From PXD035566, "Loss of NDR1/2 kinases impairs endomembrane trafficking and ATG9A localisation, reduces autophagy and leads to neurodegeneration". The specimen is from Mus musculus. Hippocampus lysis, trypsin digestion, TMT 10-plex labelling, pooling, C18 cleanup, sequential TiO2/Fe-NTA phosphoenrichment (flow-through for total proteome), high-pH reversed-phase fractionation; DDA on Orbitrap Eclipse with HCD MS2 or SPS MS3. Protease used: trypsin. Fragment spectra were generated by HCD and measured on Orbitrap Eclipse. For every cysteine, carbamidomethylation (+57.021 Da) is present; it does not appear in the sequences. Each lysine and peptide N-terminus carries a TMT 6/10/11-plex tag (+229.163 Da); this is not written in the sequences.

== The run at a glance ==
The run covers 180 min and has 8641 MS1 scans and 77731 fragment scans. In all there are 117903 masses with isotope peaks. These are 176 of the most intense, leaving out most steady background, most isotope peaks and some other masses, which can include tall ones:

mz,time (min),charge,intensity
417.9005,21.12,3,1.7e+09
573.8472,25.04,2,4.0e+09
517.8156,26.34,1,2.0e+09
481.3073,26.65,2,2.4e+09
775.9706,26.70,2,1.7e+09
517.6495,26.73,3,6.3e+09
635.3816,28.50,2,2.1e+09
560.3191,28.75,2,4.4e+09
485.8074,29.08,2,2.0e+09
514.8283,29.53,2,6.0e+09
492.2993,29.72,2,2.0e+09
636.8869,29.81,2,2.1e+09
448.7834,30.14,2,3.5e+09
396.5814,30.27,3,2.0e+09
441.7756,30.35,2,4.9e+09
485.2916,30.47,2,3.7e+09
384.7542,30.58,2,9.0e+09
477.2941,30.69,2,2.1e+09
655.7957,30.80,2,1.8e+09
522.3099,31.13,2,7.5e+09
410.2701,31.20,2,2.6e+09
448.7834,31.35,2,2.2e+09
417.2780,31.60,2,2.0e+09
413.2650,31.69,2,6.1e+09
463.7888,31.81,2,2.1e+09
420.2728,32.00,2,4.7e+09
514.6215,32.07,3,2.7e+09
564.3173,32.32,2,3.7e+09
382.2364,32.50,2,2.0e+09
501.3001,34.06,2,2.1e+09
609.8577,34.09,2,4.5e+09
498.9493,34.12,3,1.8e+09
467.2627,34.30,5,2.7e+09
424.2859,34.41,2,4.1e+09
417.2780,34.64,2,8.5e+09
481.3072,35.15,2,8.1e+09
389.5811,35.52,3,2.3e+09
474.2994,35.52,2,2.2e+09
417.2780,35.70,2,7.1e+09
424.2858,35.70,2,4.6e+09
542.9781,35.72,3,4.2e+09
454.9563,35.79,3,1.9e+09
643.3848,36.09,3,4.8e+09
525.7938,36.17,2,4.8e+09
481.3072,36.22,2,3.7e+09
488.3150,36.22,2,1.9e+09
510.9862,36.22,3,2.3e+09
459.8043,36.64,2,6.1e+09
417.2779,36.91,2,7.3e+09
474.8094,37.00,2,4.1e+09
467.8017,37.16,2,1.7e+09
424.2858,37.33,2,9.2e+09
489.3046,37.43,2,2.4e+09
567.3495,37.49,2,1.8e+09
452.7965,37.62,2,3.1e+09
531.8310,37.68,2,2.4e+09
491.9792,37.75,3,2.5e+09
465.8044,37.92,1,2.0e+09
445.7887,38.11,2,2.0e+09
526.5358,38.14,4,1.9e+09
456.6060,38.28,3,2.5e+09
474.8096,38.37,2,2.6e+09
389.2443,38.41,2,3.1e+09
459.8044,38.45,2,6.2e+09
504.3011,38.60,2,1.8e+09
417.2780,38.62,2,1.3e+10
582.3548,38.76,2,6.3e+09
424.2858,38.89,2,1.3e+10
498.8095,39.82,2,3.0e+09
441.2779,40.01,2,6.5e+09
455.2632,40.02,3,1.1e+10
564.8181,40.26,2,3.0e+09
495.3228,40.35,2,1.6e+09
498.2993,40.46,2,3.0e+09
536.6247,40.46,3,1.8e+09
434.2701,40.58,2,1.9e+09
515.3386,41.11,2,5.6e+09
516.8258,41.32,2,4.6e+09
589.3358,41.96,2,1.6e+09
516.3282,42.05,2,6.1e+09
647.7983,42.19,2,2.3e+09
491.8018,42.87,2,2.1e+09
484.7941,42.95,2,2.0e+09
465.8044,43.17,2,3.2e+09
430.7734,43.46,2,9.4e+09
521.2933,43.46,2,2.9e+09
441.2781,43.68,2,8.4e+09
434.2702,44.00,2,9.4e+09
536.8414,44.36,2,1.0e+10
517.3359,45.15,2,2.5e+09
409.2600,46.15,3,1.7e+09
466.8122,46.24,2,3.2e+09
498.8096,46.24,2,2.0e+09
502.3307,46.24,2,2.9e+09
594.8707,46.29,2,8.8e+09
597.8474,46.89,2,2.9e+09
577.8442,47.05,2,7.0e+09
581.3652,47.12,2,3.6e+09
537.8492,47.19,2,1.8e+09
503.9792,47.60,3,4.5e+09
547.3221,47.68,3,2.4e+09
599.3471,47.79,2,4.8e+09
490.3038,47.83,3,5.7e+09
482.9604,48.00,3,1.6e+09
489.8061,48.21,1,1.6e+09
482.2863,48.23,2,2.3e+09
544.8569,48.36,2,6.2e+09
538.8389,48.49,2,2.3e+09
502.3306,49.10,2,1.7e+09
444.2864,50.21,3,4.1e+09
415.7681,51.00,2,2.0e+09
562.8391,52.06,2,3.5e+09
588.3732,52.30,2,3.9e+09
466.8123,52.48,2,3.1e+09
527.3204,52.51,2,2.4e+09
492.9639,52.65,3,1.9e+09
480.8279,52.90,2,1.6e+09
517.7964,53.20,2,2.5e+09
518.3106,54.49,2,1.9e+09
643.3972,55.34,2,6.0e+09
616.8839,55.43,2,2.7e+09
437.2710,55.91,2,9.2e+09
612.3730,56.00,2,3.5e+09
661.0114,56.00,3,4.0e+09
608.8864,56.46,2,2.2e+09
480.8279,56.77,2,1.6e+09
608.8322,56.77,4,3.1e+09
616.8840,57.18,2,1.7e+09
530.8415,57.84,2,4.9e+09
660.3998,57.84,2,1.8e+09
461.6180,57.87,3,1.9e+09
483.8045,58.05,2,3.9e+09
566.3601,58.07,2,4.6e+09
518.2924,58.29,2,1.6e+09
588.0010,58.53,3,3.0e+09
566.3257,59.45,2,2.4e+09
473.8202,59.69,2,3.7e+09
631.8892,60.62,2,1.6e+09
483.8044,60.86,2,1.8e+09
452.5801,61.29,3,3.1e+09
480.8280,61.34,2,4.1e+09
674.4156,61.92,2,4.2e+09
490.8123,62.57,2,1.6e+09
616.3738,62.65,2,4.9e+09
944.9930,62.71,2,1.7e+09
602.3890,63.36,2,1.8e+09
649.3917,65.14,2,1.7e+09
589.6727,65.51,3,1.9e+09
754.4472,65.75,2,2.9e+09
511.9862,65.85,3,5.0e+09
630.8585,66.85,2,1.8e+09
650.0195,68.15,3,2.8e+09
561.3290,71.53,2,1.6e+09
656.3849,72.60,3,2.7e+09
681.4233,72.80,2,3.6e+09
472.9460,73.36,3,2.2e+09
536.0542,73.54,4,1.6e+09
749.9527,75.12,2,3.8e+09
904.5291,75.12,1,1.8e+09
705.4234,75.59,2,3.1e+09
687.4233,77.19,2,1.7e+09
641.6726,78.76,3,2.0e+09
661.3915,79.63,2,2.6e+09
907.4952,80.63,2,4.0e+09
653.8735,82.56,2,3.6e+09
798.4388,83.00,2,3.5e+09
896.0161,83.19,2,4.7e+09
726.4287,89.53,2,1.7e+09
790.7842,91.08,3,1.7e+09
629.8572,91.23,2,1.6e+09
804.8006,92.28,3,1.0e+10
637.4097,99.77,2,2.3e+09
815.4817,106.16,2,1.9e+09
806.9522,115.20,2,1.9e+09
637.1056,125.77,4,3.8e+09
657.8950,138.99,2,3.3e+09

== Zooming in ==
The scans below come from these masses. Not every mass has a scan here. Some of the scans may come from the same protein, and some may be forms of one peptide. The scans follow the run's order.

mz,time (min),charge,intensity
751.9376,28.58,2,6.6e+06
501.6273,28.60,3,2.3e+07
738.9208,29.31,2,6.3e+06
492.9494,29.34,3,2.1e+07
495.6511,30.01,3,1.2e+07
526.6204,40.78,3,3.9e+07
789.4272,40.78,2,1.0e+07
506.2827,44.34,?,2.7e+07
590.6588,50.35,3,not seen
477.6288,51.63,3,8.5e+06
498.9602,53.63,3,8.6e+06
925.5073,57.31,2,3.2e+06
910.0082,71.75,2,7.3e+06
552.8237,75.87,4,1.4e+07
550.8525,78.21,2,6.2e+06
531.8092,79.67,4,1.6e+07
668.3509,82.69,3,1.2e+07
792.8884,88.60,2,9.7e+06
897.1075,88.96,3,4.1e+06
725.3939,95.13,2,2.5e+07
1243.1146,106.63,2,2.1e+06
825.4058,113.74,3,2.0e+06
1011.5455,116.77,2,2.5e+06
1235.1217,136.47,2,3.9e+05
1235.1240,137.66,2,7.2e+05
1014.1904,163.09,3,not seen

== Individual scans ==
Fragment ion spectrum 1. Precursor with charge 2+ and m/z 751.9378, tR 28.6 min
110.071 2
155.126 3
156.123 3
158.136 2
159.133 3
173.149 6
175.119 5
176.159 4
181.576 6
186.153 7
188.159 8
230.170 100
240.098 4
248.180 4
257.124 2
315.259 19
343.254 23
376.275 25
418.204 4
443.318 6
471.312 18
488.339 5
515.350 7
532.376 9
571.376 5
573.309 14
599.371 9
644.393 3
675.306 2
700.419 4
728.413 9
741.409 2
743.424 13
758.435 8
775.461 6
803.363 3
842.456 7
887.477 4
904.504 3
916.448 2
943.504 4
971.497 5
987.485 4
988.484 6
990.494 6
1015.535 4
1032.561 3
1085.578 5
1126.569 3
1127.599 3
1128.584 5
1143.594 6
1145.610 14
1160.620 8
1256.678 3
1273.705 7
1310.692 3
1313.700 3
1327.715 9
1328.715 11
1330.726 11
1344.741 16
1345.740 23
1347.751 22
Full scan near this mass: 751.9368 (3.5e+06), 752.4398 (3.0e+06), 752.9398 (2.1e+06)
Match: LQQENERK [almost certain, 99%]
Protein: cAMP-dependent protein kinase type II-beta regulatory subunit (Prkar2b, P31324)
Marked peaks: 230.170: whole tag, 376.275: y1, 343.254: b1, 315.259: a1, 471.312: b2, 743.424: p-NH3++, 728.413: b4, 532.376: y2, 599.371: b3, 758.435: y4-NH3, 1160.620: y7, 515.350: y2-NH3, 842.456: b5, 1143.594: y7-NH3, 775.461: y4, 443.318: a2, 971.497: b6, 571.376: a3, 943.504: a6, 700.419: a4, 1015.535: y6-NH3, 887.477: y5-NH3, 644.393: y3-NH3, 1032.561: y6, 904.504: y5, 1127.599: b7

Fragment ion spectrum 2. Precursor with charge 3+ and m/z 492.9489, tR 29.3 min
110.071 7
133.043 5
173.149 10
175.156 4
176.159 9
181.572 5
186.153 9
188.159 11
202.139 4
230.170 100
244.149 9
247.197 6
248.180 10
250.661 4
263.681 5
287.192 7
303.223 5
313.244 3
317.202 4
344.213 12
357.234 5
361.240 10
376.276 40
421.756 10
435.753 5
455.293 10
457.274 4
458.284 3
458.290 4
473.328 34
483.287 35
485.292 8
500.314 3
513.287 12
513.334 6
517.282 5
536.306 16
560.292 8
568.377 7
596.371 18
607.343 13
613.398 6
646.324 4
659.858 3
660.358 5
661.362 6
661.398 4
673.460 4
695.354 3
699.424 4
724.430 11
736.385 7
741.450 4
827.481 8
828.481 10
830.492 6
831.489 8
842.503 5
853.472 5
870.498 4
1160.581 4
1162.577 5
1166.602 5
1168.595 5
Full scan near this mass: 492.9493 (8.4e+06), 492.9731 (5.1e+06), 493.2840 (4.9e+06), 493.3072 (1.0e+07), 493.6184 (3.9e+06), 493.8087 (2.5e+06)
Match: NRLQEACK [almost certain, 99%]
Protein: cAMP-dependent protein kinase type II-beta regulatory subunit (Prkar2b, P31324)
Marked peaks: 230.170: whole tag, 376.276: y1, 483.287: b2-NH3, 596.371: b3-NH3, 536.306: y2, 607.343: y3, 344.213: b1, 724.430: b4-NH3, 736.385: y4, 613.398: b3, 853.472: b5-NH3, 435.753: b5++, 842.503: a5, 133.043: imm. C(cam), 250.661: b2++, 870.498: b5, 741.450: b4, 500.314: b2

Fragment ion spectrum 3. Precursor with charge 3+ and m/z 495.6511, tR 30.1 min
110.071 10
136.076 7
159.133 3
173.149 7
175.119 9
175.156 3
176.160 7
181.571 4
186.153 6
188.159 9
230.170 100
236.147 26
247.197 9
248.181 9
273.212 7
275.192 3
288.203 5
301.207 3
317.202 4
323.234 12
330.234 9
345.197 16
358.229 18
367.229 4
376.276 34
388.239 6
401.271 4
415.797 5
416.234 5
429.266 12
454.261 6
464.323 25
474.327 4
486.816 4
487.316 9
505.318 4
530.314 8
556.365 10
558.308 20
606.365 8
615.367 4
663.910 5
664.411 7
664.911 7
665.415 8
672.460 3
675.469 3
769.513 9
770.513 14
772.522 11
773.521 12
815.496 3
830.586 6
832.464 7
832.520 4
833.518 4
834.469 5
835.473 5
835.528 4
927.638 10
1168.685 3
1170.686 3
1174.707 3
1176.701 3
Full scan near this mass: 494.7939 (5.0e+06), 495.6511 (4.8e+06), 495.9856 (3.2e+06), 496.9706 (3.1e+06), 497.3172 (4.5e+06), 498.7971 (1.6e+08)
Match: QAEPPKK [almost certain, 99%]
Protein: Zinc finger CCCH domain-containing protein 18 (Zc3h18, Q0P678)
Marked peaks: 230.170: whole tag, 376.276: y1, 464.323: y4++, 558.308: b3, 358.229: b1, 429.266: b2, 927.638: y4, 330.234: a1, 530.314: a3, 830.586: y3, 415.797: y3++, 401.271: a2

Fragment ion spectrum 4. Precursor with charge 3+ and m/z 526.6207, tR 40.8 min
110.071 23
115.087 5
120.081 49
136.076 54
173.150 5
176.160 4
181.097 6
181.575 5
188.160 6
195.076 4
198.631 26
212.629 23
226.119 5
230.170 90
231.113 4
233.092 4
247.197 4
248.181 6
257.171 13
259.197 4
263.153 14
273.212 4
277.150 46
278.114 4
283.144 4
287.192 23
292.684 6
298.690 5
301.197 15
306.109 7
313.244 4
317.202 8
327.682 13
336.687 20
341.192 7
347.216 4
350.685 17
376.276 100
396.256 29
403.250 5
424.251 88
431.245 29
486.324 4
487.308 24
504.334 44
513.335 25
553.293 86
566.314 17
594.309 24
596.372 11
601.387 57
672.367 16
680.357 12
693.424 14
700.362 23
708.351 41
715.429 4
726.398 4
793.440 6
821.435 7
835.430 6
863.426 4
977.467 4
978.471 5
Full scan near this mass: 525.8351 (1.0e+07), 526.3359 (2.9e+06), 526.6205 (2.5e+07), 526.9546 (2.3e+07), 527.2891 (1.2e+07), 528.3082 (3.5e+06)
Match: GHEFYNPQK [almost certain, 99%]
Protein: mRNA export factor (Rae1, Q8C570)
Marked peaks: 376.276: y1, 230.170: whole tag, 424.251: b2, 553.293: b3, 601.387: y3, 136.076: imm. Y, 120.081: imm. F, 277.150: b3++, 504.334: y2, 396.256: a2, 487.308: y2-NH3, 110.071: imm. H, 700.362: b4, 212.629: b2++, 287.192: b1, 350.685: b4++, 672.367: a4, 301.197: y3++, 292.684: y3-NH3++, 835.430: a5, 226.119: internal PQ, 486.324: y2-H2O, 715.429: y4, 278.114: internal YN, 863.426: b5, 259.197: a1, 977.467: b6

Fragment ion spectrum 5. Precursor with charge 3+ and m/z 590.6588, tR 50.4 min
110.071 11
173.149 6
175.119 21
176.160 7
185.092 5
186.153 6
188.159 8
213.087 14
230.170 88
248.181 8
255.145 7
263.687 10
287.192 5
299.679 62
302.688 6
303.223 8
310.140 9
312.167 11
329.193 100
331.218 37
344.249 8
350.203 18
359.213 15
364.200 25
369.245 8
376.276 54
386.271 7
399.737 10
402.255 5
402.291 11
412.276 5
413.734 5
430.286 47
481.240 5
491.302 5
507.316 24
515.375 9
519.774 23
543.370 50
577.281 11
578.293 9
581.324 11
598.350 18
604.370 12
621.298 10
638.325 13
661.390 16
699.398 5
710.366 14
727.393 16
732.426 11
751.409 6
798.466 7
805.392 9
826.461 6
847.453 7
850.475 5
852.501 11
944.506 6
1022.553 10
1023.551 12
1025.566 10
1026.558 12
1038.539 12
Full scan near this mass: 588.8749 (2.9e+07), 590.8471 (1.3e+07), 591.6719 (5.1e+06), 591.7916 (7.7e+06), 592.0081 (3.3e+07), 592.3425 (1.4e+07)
Match: RPDEVPDAGPMK [almost certain, 99%]
Protein: Isoform 3 of Neuroplastin (Nptn, P97300-3)
Marked peaks: 230.170: whole tag, 299.679: b3++, 376.276: y1, 364.200: b4++, 507.316: y2, 519.774: b7++, 598.350: b3, 661.390: y4, 727.393: b4, 710.366: b4-NH3, 604.370: y3, 1038.539: b7, 581.324: b3-NH3, 732.426: y5, 1025.566: y8-H2O, 578.293: y9-NH3++, 847.453: y6, 798.466: a5, 386.271: b1, 302.688: y3++, 944.506: y7, 826.461: b5, 413.734: b5++, 699.398: a4
Probably co-isolated: TVLPPDGPR/2 at m/z 590.85, with 175.119: y1, 329.193: y3, 430.286: b2, 543.370: b3, 638.325: y6, 751.409: y7, 850.475: y8, 852.501: b6

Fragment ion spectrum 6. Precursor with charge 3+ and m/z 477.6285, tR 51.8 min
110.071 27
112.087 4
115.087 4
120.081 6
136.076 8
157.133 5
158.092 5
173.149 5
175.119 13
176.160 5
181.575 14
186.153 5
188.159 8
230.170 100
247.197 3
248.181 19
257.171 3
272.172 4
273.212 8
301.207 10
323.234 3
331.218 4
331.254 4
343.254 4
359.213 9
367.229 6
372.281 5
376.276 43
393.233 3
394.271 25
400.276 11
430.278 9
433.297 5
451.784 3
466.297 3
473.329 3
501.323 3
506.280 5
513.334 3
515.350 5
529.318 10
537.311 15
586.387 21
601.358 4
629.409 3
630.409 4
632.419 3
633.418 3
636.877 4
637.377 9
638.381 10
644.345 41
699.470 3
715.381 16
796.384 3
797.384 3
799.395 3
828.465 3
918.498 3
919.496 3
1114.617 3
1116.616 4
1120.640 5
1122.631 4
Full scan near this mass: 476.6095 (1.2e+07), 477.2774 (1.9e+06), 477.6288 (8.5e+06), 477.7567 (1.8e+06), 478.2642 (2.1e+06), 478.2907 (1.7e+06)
Match: AVEDAIARK [almost certain, 99%]
Protein: Zinc finger CCCH domain-containing protein 18 (Zc3h18, Q0P678)
Marked peaks: 230.170: whole tag, 376.276: y1, 644.345: b4, 394.271: y5++, 586.387: y3-NH3, 715.381: b5, 400.276: b2, 529.318: b3, 301.207: b1, 273.212: a1, 515.350: y2-NH3, 372.281: a2, 112.087: imm. R-NH3, 699.470: y4-NH3, 451.784: y6++, 828.465: b6, 501.323: a3

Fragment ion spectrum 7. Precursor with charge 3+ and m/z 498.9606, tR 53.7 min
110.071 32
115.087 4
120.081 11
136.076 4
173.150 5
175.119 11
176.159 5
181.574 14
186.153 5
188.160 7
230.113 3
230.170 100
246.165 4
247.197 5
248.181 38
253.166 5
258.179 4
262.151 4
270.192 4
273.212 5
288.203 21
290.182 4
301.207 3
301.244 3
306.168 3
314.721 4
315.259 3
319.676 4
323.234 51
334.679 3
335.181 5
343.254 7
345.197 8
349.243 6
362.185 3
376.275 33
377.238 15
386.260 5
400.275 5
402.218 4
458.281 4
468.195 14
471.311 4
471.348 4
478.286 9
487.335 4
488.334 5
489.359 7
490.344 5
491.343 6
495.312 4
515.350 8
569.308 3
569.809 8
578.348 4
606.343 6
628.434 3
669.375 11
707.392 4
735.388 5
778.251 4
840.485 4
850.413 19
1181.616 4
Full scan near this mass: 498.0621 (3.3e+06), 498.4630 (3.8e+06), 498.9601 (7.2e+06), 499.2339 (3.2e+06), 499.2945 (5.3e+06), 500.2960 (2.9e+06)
Match: FTQEDLRK [almost certain, 98%]
Protein: Chondroitin sulfate proteoglycan 4 (Cspg4, Q8VHY0)
Marked peaks: 230.170: whole tag, 323.234: y3++, 376.275: y1, 850.413: b5, 377.238: b1, 120.081: imm. F, 478.286: b2, 515.350: y2-NH3, 606.343: b3, 349.243: a1, 735.388: b4, 258.179: y2-NH3++, 314.721: y3-NH3++, 578.348: a3, 707.392: a4, 628.434: y3-NH3

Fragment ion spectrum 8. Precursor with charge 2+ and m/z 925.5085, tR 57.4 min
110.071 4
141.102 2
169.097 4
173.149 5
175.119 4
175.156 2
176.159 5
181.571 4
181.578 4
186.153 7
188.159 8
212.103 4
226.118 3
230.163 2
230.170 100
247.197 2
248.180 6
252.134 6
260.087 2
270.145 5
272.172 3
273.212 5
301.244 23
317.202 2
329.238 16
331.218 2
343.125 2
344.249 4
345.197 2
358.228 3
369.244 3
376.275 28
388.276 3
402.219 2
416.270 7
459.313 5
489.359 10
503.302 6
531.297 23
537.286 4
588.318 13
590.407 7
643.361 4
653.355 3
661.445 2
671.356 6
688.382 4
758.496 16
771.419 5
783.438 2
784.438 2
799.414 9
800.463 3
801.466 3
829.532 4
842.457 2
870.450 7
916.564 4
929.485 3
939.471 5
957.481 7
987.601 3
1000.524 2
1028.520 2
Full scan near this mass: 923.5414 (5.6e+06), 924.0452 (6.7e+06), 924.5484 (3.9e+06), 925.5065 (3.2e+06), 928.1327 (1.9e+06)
Match: VSDGM(ox)QASAPATLK [almost certain, 99%]
Protein: Chondroitin sulfate proteoglycan 4 (Cspg4, Q8VHY0)
Marked peaks: 230.170: whole tag, 376.275: y1, 531.297: b3, 301.244: a1, 758.496: y5, 329.238: b1, 588.318: b4, 489.359: y2, 799.414: b6-CH4SO, 957.481: b8-CH4SO, 416.270: b2, 590.407: y3, 870.450: b7-CH4SO, 671.356: b5-CH4SO, 503.302: a3, 252.134: internal PAT-H2O, 270.145: internal PAT, 829.532: y6, 916.564: y7, 388.276: a2, 987.601: y8, 1028.520: b9-CH4SO, 661.445: y4, 260.087: internal SDG

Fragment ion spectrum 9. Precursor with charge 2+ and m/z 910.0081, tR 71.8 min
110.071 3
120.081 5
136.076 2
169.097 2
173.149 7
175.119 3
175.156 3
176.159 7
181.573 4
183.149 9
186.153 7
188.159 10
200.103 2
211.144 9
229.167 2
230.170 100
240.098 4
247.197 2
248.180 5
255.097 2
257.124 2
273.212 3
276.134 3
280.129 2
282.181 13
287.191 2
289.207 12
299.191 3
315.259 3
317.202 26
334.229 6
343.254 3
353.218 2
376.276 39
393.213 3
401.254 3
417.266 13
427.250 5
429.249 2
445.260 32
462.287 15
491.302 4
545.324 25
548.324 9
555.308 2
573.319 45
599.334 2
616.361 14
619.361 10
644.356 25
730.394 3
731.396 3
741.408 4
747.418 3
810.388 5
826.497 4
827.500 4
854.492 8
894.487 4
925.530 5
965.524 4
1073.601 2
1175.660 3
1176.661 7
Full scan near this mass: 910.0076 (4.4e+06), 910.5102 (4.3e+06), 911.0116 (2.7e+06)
Match: SQQAPLAFQAGDK [almost certain, 99%]
Protein: Chondroitin sulfate proteoglycan 4 (Cspg4, Q8VHY0)
Marked peaks: 230.170: whole tag, 573.319: b3, 376.276: y1, 445.260: b2, 317.202: b1, 545.324: a3, 644.356: b4, 616.361: a4, 282.181: internal APL, 417.266: a2, 289.207: a1, 619.361: y4, 183.149: internal PL-CO, 211.144: internal PL, 548.324: y3, 854.492: b6, 925.530: b7, 120.081: imm. F, 427.250: b2-H2O, 965.524: y7, 491.302: y2, 827.500: a6 isotope, 894.487: y6, 826.497: a6, 741.408: b5, 1175.660: y9, 747.418: y5, 276.134: internal FQ, 730.394: y5-NH3, 429.249: internal PLAF, 257.124: internal QQ, 169.097: internal AP, 555.308: b3-H2O, 353.218: internal APLA, 200.103: internal QA

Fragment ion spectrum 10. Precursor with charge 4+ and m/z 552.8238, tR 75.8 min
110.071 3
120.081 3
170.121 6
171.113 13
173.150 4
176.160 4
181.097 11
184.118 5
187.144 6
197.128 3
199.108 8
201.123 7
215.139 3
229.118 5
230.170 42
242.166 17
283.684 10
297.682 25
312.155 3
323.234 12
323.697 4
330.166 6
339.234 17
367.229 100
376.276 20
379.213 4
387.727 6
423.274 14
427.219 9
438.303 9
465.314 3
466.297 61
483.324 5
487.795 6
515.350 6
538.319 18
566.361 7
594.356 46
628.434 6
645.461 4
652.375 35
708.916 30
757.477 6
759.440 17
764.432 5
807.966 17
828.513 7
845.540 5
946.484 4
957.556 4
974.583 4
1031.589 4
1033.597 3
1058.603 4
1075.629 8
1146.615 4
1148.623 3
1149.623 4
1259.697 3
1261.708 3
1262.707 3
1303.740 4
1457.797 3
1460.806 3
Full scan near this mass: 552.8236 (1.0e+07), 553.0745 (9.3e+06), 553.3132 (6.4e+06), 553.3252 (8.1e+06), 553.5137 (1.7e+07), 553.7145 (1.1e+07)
Match: HVQPTLDLTEAELRK [almost certain, 99%]
Protein: Chondroitin sulfate proteoglycan 4 (Cspg4, Q8VHY0)
Marked peaks: 367.229: b1, 466.297: b2, 594.356: b3, 230.170: whole tag, 652.375: y9++, 708.916: y10++, 297.682: b3++, 376.276: y1, 538.319: y7++, 807.966: y12++, 759.440: y11++, 339.234: a1, 423.274: y5++, 171.113: internal PT-CO, 323.234: y3++, 181.097: internal PT-H2O, 438.303: a2, 427.219: internal PTLD, 1075.629: y7, 199.108: internal PT, 566.361: a3, 828.513: y5-NH3, 201.123: internal LD-CO, 628.434: y3-NH3, 330.166: internal TLD, 515.350: y2-NH3, 187.144: internal TL-CO, 757.477: y4-NH3, 487.795: y6++, 387.727: b5-H2O++, 845.540: y5, 184.118: b1++, 229.118: internal LD, 974.583: y6, 957.556: y6-NH3, 1303.740: y9, 645.461: y3, 1058.603: y7-NH3, 215.139: internal TL, 197.128: internal TL-H2O, 110.071: imm. H, 312.155: internal TLD-H2O

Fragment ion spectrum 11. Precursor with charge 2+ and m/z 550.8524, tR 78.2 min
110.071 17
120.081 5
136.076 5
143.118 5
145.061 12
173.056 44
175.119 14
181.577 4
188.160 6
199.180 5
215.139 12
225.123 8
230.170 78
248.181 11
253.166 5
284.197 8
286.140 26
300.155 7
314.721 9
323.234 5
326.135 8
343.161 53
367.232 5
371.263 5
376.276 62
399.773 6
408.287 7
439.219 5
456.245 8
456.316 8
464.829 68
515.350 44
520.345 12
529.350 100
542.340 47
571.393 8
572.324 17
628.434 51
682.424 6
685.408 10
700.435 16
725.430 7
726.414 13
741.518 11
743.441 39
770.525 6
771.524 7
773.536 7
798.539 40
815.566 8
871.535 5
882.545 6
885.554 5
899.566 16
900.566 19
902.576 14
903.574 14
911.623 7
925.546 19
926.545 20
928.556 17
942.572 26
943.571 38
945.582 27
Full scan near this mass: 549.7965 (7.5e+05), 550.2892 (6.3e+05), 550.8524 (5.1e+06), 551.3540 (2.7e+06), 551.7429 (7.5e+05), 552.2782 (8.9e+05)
Match: unassigned

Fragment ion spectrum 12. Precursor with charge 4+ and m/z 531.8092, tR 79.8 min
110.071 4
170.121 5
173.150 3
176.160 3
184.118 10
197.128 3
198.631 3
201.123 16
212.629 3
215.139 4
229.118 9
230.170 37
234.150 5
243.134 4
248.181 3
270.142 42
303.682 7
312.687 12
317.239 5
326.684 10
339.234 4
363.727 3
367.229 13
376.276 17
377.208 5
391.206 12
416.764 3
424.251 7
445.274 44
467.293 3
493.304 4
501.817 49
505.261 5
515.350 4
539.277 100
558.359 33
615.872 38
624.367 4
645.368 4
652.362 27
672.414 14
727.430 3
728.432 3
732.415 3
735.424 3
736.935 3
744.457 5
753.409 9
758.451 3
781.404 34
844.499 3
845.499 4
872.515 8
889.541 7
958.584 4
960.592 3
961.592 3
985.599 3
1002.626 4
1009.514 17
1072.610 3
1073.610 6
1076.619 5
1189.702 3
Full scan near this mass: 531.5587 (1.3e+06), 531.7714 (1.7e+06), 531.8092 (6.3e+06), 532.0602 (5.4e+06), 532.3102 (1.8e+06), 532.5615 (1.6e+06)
Match: HGDLELDILGAQTRK [almost certain, 99%]
Protein: Chondroitin sulfate proteoglycan 4 (Cspg4, Q8VHY0)
Marked peaks: 539.277: b3, 501.817: y7++, 445.274: y6++, 270.142: b3++, 615.872: y9++, 230.170: whole tag, 781.404: b5, 558.359: y8++, 652.362: b4, 376.276: y1, 1009.514: b7, 201.123: internal DL-CO, 672.414: y10++, 367.229: b1, 391.206: b5++, 326.684: b4++, 184.118: b1++, 753.409: a5, 229.118: internal DL, 872.515: y6-NH3, 424.251: b2, 889.541: y6, 505.261: b7++, 744.457: y4-NH3, 110.071: imm. H, 515.350: y2-NH3, 624.367: a4, 339.234: a1, 1002.626: y7, 493.304: y7-NH3++, 215.139: internal LE-CO, 243.134: internal LE, 212.629: b2++, 416.764: y5++, 736.935: y11++, 985.599: y7-NH3

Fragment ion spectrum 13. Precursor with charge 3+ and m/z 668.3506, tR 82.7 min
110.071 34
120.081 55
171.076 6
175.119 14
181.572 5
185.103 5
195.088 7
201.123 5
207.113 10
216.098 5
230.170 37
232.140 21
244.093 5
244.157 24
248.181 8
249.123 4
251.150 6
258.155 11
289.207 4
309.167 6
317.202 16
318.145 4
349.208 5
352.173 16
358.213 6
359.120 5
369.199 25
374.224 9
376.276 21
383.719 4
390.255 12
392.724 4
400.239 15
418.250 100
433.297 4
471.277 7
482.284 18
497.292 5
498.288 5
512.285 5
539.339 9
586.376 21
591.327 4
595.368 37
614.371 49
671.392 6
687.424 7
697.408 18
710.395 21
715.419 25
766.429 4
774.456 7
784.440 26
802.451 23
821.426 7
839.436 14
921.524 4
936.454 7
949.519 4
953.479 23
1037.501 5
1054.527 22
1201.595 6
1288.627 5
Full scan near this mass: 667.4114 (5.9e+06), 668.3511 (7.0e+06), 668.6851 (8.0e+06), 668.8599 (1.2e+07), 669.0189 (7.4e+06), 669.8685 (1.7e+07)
Match: STPVTSFTNEDLLHGR [almost certain, 99%]
Protein: Chondroitin sulfate proteoglycan 4 (Cspg4, Q8VHY0)
Marked peaks: 418.250: b2, 120.081: imm. F, 614.371: b4, 230.170: whole tag, 595.368: y5, 110.071: imm. H, 784.440: b6-H2O, 369.199: y3, 715.419: b5, 802.451: b6, 953.479: y8, 1054.527: y9, 232.140: y2, 586.376: a4, 710.395: y6, 482.284: y4, 697.408: b5-H2O, 317.202: b1, 352.173: y3-NH3, 400.239: b2-H2O, 175.119: y1, 839.436: y7, 390.255: a2, 936.454: y8-NH3, 774.456: a6, 821.426: y7-H2O, 195.088: internal HG, 687.424: a5, 251.150: internal LH, 1201.595: y10, 244.093: internal NE, 359.120: internal NED, 216.098: internal TN, 1288.627: y11, 1037.501: y9-NH3, 185.103: y3++, 497.292: b3-H2O, 201.123: internal VT, 921.524: a7, 289.207: a1, 249.123: internal FT, 949.519: b7

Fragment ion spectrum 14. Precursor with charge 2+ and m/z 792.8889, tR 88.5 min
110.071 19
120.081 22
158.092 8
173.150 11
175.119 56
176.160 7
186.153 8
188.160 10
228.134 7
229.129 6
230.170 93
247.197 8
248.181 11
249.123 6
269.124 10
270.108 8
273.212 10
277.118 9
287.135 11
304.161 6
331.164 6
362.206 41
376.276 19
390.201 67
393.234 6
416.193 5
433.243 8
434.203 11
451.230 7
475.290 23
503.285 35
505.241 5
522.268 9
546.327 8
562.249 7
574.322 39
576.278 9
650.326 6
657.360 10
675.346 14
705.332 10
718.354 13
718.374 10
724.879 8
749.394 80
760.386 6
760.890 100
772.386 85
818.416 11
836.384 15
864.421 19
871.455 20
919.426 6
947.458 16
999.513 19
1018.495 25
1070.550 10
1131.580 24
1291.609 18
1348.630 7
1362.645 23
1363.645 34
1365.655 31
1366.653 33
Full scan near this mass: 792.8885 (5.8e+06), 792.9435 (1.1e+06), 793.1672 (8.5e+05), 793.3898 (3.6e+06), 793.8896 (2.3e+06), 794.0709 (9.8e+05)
Match: CLAM(ox)DVQAFER [almost certain, 99%]
Protein: cAMP-dependent protein kinase type II-beta regulatory subunit (Prkar2b, P31324)
Marked peaks: 760.890: p-CH4SO++, 230.170: whole tag, 772.386: b5-CH4SO, 749.394: y6, 390.201: b1, 175.119: y1, 362.206: a1, 574.322: b3, 503.285: b2, 1018.495: y9-CH4SO, 1131.580: y10-CH4SO, 475.290: a2, 120.081: imm. F, 871.455: b6-CH4SO, 864.421: y7, 999.513: b7-CH4SO, 947.458: y8-CH4SO, 836.384: b5, 287.135: y2-NH3, 434.203: y3-NH3, 657.360: b4-CH4SO, 1070.550: b8-CH4SO, 522.268: y4, 158.092: y1-NH3, 546.327: a3, 451.230: y3, 650.326: y5, 304.161: y2, 505.241: y4-NH3

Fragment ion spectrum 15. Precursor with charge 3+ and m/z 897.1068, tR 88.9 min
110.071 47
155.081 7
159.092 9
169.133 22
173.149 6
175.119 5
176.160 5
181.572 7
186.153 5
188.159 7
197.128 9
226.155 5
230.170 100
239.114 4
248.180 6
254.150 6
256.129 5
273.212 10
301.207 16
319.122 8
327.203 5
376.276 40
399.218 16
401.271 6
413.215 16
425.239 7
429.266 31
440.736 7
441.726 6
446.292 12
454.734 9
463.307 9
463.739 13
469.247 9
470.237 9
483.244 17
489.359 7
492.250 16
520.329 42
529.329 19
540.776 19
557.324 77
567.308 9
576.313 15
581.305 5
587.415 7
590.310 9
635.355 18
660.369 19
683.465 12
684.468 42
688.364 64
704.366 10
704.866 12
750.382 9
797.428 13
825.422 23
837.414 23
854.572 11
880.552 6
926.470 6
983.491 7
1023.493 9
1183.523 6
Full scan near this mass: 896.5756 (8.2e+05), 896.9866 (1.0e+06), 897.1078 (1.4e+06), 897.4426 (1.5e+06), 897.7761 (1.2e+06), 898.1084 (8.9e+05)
Match: AQQMHTGPVLDVCWSDDGSK [almost certain, 99%]
Protein: mRNA export factor (Rae1, Q8C570)
Marked peaks: 230.170: whole tag, 557.324: b3, 688.364: b4, 110.071: imm. H, 520.329: y3, 376.276: y1, 429.266: b2, 825.422: b5, 837.414: y6, 169.133: internal PV-CO, 660.369: a4, 540.776: b8++, 529.329: a3, 635.355: y4, 483.244: b7-H2O++, 301.207: b1, 413.215: b5++, 492.250: b7++, 797.428: a5, 463.739: b6++, 704.866: b11++ isotope, 704.366: b11++, 273.212: a1, 159.092: imm. W, 463.307: y2, 750.382: y5, 197.128: internal PV, 454.734: b6-H2O++, 1023.493: y7, 590.310: b9++, 425.239: internal PVLD, 155.081: internal GP, 983.491: b7, 1183.523: y8, 926.470: b6, 254.150: internal GPV, 401.271: a2, 256.129: internal TGP, 581.305: b9-H2O++, 239.114: internal HT

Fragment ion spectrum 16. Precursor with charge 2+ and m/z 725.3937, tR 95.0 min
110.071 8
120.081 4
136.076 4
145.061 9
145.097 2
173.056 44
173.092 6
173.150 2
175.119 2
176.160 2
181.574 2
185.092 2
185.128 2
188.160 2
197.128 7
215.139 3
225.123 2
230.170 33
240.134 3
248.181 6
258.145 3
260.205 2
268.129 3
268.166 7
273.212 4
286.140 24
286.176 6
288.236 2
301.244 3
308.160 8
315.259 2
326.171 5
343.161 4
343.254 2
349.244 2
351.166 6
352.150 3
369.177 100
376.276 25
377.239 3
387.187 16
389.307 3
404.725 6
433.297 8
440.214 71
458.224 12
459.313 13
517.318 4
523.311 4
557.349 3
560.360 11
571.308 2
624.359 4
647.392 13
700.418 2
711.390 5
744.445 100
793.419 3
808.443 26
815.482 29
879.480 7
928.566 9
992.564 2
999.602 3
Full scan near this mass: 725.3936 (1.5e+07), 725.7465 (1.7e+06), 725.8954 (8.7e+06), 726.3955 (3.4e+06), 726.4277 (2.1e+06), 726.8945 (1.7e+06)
Match: unknown

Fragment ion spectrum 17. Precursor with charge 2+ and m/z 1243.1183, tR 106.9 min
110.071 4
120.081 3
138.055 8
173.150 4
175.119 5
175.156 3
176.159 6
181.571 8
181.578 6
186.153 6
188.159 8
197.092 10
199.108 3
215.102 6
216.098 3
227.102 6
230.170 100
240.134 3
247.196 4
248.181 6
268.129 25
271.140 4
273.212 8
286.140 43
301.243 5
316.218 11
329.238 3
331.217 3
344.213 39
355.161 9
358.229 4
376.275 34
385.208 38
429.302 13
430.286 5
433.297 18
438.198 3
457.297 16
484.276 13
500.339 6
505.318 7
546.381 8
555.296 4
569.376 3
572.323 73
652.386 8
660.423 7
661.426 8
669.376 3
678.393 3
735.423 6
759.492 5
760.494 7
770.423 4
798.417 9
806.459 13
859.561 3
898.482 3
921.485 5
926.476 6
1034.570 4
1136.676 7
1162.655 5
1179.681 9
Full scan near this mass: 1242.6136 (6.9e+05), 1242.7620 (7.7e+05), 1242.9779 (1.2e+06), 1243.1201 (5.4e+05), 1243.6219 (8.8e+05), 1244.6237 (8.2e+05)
Match: NLDPEQM(ox)SQVLDAM(ox)FEK [almost certain, 99%]
Protein: cAMP-dependent protein kinase type II-beta regulatory subunit (Prkar2b, P31324)
Marked peaks: 230.170: whole tag, 572.323: b3, 344.213: b1, 376.275: y1, 457.297: b2, 806.459: y5-CH4SO, 429.302: a2, 316.218: a1, 355.161: internal PEQ, 798.417: b5, 652.386: y3, 505.318: y2, 735.423: y4-CH4SO, 926.476: b6, 921.485: y6-CH4SO, 555.296: b3-NH3, 1034.570: y7-CH4SO, 770.423: a5, 120.081: imm. F, 669.376: b4, 898.482: a6

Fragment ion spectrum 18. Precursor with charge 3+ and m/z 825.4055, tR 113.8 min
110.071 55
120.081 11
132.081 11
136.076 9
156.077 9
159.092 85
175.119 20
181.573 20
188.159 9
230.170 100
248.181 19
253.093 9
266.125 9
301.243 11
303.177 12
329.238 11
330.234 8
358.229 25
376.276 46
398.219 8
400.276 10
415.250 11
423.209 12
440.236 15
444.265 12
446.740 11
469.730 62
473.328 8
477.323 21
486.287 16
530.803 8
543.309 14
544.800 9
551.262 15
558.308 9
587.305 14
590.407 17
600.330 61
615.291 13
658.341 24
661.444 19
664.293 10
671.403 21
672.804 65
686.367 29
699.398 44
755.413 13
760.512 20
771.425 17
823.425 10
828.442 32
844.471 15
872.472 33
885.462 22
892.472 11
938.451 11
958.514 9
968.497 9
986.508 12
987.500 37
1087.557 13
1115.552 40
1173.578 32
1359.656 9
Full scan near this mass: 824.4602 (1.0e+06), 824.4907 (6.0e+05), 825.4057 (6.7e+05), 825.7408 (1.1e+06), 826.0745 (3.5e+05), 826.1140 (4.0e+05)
Match: QGAGGVEGTEWWDTLAFHQR [almost certain, 99%]
Protein: Chondroitin sulfate proteoglycan 4 (Cspg4, Q8VHY0)
Marked peaks: 230.170: whole tag, 159.092: imm. W, 600.330: b5, 110.071: imm. H, 699.398: b6, 1115.552: b10, 987.500: y8, 872.472: y7, 1173.578: y9, 828.442: b7, 358.229: b1, 658.341: y5, 885.462: b8, 671.403: a6, 175.119: y1, 771.425: y6, 486.287: b3, 440.236: y3, 543.309: b4, 587.305: y4, 1087.557: a10, 423.209: y3-NH3, 303.177: y2, 986.508: b9, 120.081: imm. F, 415.250: b2, 968.497: b9-H2O, 1359.656: y10, 266.125: internal HQ, 958.514: a9, 330.234: a1, 398.219: b2-NH3

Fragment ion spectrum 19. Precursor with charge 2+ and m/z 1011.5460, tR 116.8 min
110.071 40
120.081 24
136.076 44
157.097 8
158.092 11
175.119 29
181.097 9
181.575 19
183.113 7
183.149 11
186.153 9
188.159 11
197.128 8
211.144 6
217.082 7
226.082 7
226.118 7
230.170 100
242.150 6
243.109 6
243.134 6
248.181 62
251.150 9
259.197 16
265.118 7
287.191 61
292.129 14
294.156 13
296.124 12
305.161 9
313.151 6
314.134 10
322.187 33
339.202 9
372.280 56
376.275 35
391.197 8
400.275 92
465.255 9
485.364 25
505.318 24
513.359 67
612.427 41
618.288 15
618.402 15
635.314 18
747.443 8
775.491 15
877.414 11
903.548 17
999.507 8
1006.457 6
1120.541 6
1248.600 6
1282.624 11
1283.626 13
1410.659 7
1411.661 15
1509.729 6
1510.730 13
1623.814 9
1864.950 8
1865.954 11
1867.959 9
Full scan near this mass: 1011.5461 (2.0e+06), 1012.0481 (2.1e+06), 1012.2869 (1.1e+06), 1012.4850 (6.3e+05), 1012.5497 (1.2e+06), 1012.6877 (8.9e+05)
Match: GLIVYQLENQPSEFR [almost certain, 99%]
Protein: mRNA export factor (Rae1, Q8C570)
Marked peaks: 230.170: whole tag, 400.275: b2, 513.359: b3, 287.191: b1, 372.280: a2, 136.076: imm. Y, 612.427: b4, 322.187: y2, 175.119: y1, 485.364: a3, 120.081: imm. F, 635.314: y5, 903.548: b6, 259.197: a1, 618.288: y5-NH3, 775.491: b5, 292.129: internal YQ, 296.124: internal PSE-H2O, 877.414: y7, 158.092: y1-NH3, 314.134: internal PSE, 305.161: y2-NH3, 391.197: internal VYQ, 1410.659: y11, 217.082: internal SE, 226.118: internal QP, 242.150: internal QL, 1509.729: y12, 313.151: internal QPS, 243.134: internal LE, 1006.457: y8, 243.109: internal NQ

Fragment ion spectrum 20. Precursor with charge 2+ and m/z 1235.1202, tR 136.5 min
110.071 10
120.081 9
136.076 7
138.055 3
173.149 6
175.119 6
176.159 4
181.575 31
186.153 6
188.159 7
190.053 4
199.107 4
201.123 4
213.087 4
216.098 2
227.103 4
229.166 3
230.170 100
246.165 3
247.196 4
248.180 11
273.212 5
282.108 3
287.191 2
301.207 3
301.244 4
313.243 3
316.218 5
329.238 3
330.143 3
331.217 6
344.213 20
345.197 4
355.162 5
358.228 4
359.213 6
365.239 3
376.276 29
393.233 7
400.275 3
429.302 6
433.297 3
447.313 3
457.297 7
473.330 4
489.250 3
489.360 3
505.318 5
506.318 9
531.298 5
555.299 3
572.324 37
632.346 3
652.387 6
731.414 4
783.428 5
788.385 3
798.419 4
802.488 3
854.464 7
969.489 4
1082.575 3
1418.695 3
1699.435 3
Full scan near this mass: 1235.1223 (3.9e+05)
Relative to scan 17, the neutral mass is about 16.00 Da lighter. The peaks in common include scan 17's b1, b2, b3, b5, y1, y2 and y3.
Match: NLDPEQM(ox)SQVLDAMFEK [almost certain, 99%]
Protein: cAMP-dependent protein kinase type II-beta regulatory subunit (Prkar2b, P31324)
Marked peaks: 230.170: whole tag, 572.324: b3, 376.276: y1, 344.213: b1, 120.081: imm. F, 457.297: b2, 854.464: y5, 652.387: y3, 429.302: a2, 355.162: internal PEQ, 505.318: y2, 783.428: y4, 316.218: a1, 798.419: b5, 969.489: y6, 1082.575: y7, 555.299: b3-NH3

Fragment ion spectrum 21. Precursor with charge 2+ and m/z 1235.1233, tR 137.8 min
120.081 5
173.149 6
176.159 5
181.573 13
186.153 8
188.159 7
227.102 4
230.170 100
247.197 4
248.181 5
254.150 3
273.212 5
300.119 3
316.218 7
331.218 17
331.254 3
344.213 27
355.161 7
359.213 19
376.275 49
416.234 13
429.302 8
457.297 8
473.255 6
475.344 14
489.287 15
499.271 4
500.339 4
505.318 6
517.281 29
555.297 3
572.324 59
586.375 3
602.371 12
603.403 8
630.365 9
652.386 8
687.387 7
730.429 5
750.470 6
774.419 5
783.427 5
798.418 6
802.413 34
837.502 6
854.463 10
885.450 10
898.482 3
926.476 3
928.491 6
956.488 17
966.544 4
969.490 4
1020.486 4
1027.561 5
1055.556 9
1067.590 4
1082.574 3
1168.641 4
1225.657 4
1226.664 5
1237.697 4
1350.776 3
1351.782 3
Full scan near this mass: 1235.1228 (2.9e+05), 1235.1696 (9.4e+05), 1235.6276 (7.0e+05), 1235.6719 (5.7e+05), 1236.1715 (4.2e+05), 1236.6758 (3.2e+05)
Same precursor as scan 20. Shared peaks include that scan's b5, y1, y2, y3, y4, y5, y6 and y7.
Match: NLDPEQM(ox)SQVLDAMFEK [almost certain, 99%]
Protein: cAMP-dependent protein kinase type II-beta regulatory subunit (Prkar2b, P31324)
Marked peaks: 230.170: whole tag, 572.324: b3, 376.275: y1, 344.213: b1, 854.463: y5, 429.302: a2, 457.297: b2, 652.386: y3, 316.218: a1, 355.161: internal PEQ, 505.318: y2, 798.418: b5, 120.081: imm. F, 783.427: y4, 969.490: y6, 926.476: b6, 1082.574: y7, 555.297: b3-NH3, 898.482: a6
Probably co-isolated: EGTIGDM(ox)AVLGITESFQVK/2 at m/z 1235.17, with 416.234: b2, 475.344: y2, 517.281: b3, 603.403: y3, 630.365: b4, 687.387: b5, 750.470: y4, 802.413: b6, 837.502: y5, 966.544: y6, 1020.486: b8, 1067.590: y7, 1237.697: y9, 1350.776: y10

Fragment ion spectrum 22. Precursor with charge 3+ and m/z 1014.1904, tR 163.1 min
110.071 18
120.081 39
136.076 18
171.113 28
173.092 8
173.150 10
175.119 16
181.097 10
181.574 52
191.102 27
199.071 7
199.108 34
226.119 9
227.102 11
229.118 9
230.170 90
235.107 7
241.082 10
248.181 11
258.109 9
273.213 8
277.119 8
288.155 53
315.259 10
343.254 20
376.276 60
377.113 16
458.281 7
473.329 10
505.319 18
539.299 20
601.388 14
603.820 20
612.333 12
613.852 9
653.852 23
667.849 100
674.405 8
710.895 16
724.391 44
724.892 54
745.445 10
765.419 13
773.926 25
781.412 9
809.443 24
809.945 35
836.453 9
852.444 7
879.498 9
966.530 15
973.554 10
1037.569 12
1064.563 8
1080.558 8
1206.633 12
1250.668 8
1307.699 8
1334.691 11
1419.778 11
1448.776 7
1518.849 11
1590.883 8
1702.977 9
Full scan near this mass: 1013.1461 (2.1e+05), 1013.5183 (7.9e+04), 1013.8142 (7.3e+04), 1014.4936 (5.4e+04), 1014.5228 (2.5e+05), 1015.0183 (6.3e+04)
Match: RNIATYEEQLVALFGTNM(ox)DIVEPTA [highly likely, 90%]
Protein: cAMP-dependent protein kinase type II-beta regulatory subunit (Prkar2b, P31324)
Marked peaks: 667.849: b9++, 230.170: whole tag, 724.892: b10++ isotope, 288.155: y3, 724.391: b10++, 120.081: imm. F, 809.945: b12++ isotope, 191.102: y2, 773.926: b11++, 809.443: b12++, 603.820: b8++, 539.299: b7++, 136.076: imm. Y, 377.113: internal NM(ox)D, 765.419: b11-NH3++, 1206.633: b8, 1334.691: b9, 173.092: y2-H2O

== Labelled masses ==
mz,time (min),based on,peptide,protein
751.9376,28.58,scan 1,LQQENERK,Prkar2b
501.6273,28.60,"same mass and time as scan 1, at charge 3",LQQENERK,Prkar2b
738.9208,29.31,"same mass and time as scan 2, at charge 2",NRLQEACK,Prkar2b
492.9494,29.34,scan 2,NRLQEACK,Prkar2b
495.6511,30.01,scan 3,QAEPPKK,Zc3h18
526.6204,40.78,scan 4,GHEFYNPQK,Rae1
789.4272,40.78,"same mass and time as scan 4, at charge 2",GHEFYNPQK,Rae1
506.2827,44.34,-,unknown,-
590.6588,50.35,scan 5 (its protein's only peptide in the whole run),RPDEVPDAGPMK,Nptn (rests on one peptide)
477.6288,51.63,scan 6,AVEDAIARK,Zc3h18
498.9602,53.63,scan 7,FTQEDLRK,Cspg4
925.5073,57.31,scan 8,VSDGM(ox)QASAPATLK,Cspg4
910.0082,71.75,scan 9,SQQAPLAFQAGDK,Cspg4
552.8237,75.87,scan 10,HVQPTLDLTEAELRK,Cspg4
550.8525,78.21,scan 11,unknown,-
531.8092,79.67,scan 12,HGDLELDILGAQTRK,Cspg4
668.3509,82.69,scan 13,STPVTSFTNEDLLHGR,Cspg4
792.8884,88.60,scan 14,CLAM(ox)DVQAFER,Prkar2b
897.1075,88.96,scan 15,AQQMHTGPVLDVCWSDDGSK,Rae1
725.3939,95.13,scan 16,unknown,-
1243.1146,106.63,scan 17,NLDPEQM(ox)SQVLDAM(ox)FEK,Prkar2b
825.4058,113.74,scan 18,QGAGGVEGTEWWDTLAFHQR,Cspg4
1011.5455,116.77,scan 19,GLIVYQLENQPSEFR,Rae1
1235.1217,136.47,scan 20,NLDPEQM(ox)SQVLDAMFEK,Prkar2b
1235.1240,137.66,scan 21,NLDPEQM(ox)SQVLDAMFEK,Prkar2b
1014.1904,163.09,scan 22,RNIATYEEQLVALFGTNM(ox)DIVEPTA,Prkar2b

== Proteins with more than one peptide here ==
- Scans 1, 2, 14, 17, 20, 21 and 22: 5 peptides of cAMP-dependent protein kinase type II-beta regulatory subunit (Prkar2b, P31324). These scans cover residues 39-46, 141-148, 155-171, 371-381 and 392-416 of its 416 residues.
- Scans 3 and 6: 2 peptides of Zinc finger CCCH domain-containing protein 18 (Zc3h18, Q0P678). These scans cover residues 490-496 and 932-940 of its 948 residues.
- Scans 4, 15 and 19: 3 peptides of mRNA export factor (Rae1, Q8C570). These scans cover residues 81-100, 191-205 and 341-349 of its 368 residues.
- Scans 7, 8, 9, 10, 12, 13 and 18: 7 peptides of Chondroitin sulfate proteoglycan 4 (Cspg4, Q8VHY0). These scans cover residues 235-247, 452-466, 479-493, 643-656, 716-735, 959-974 and 1086-1093 of its 2327 residues.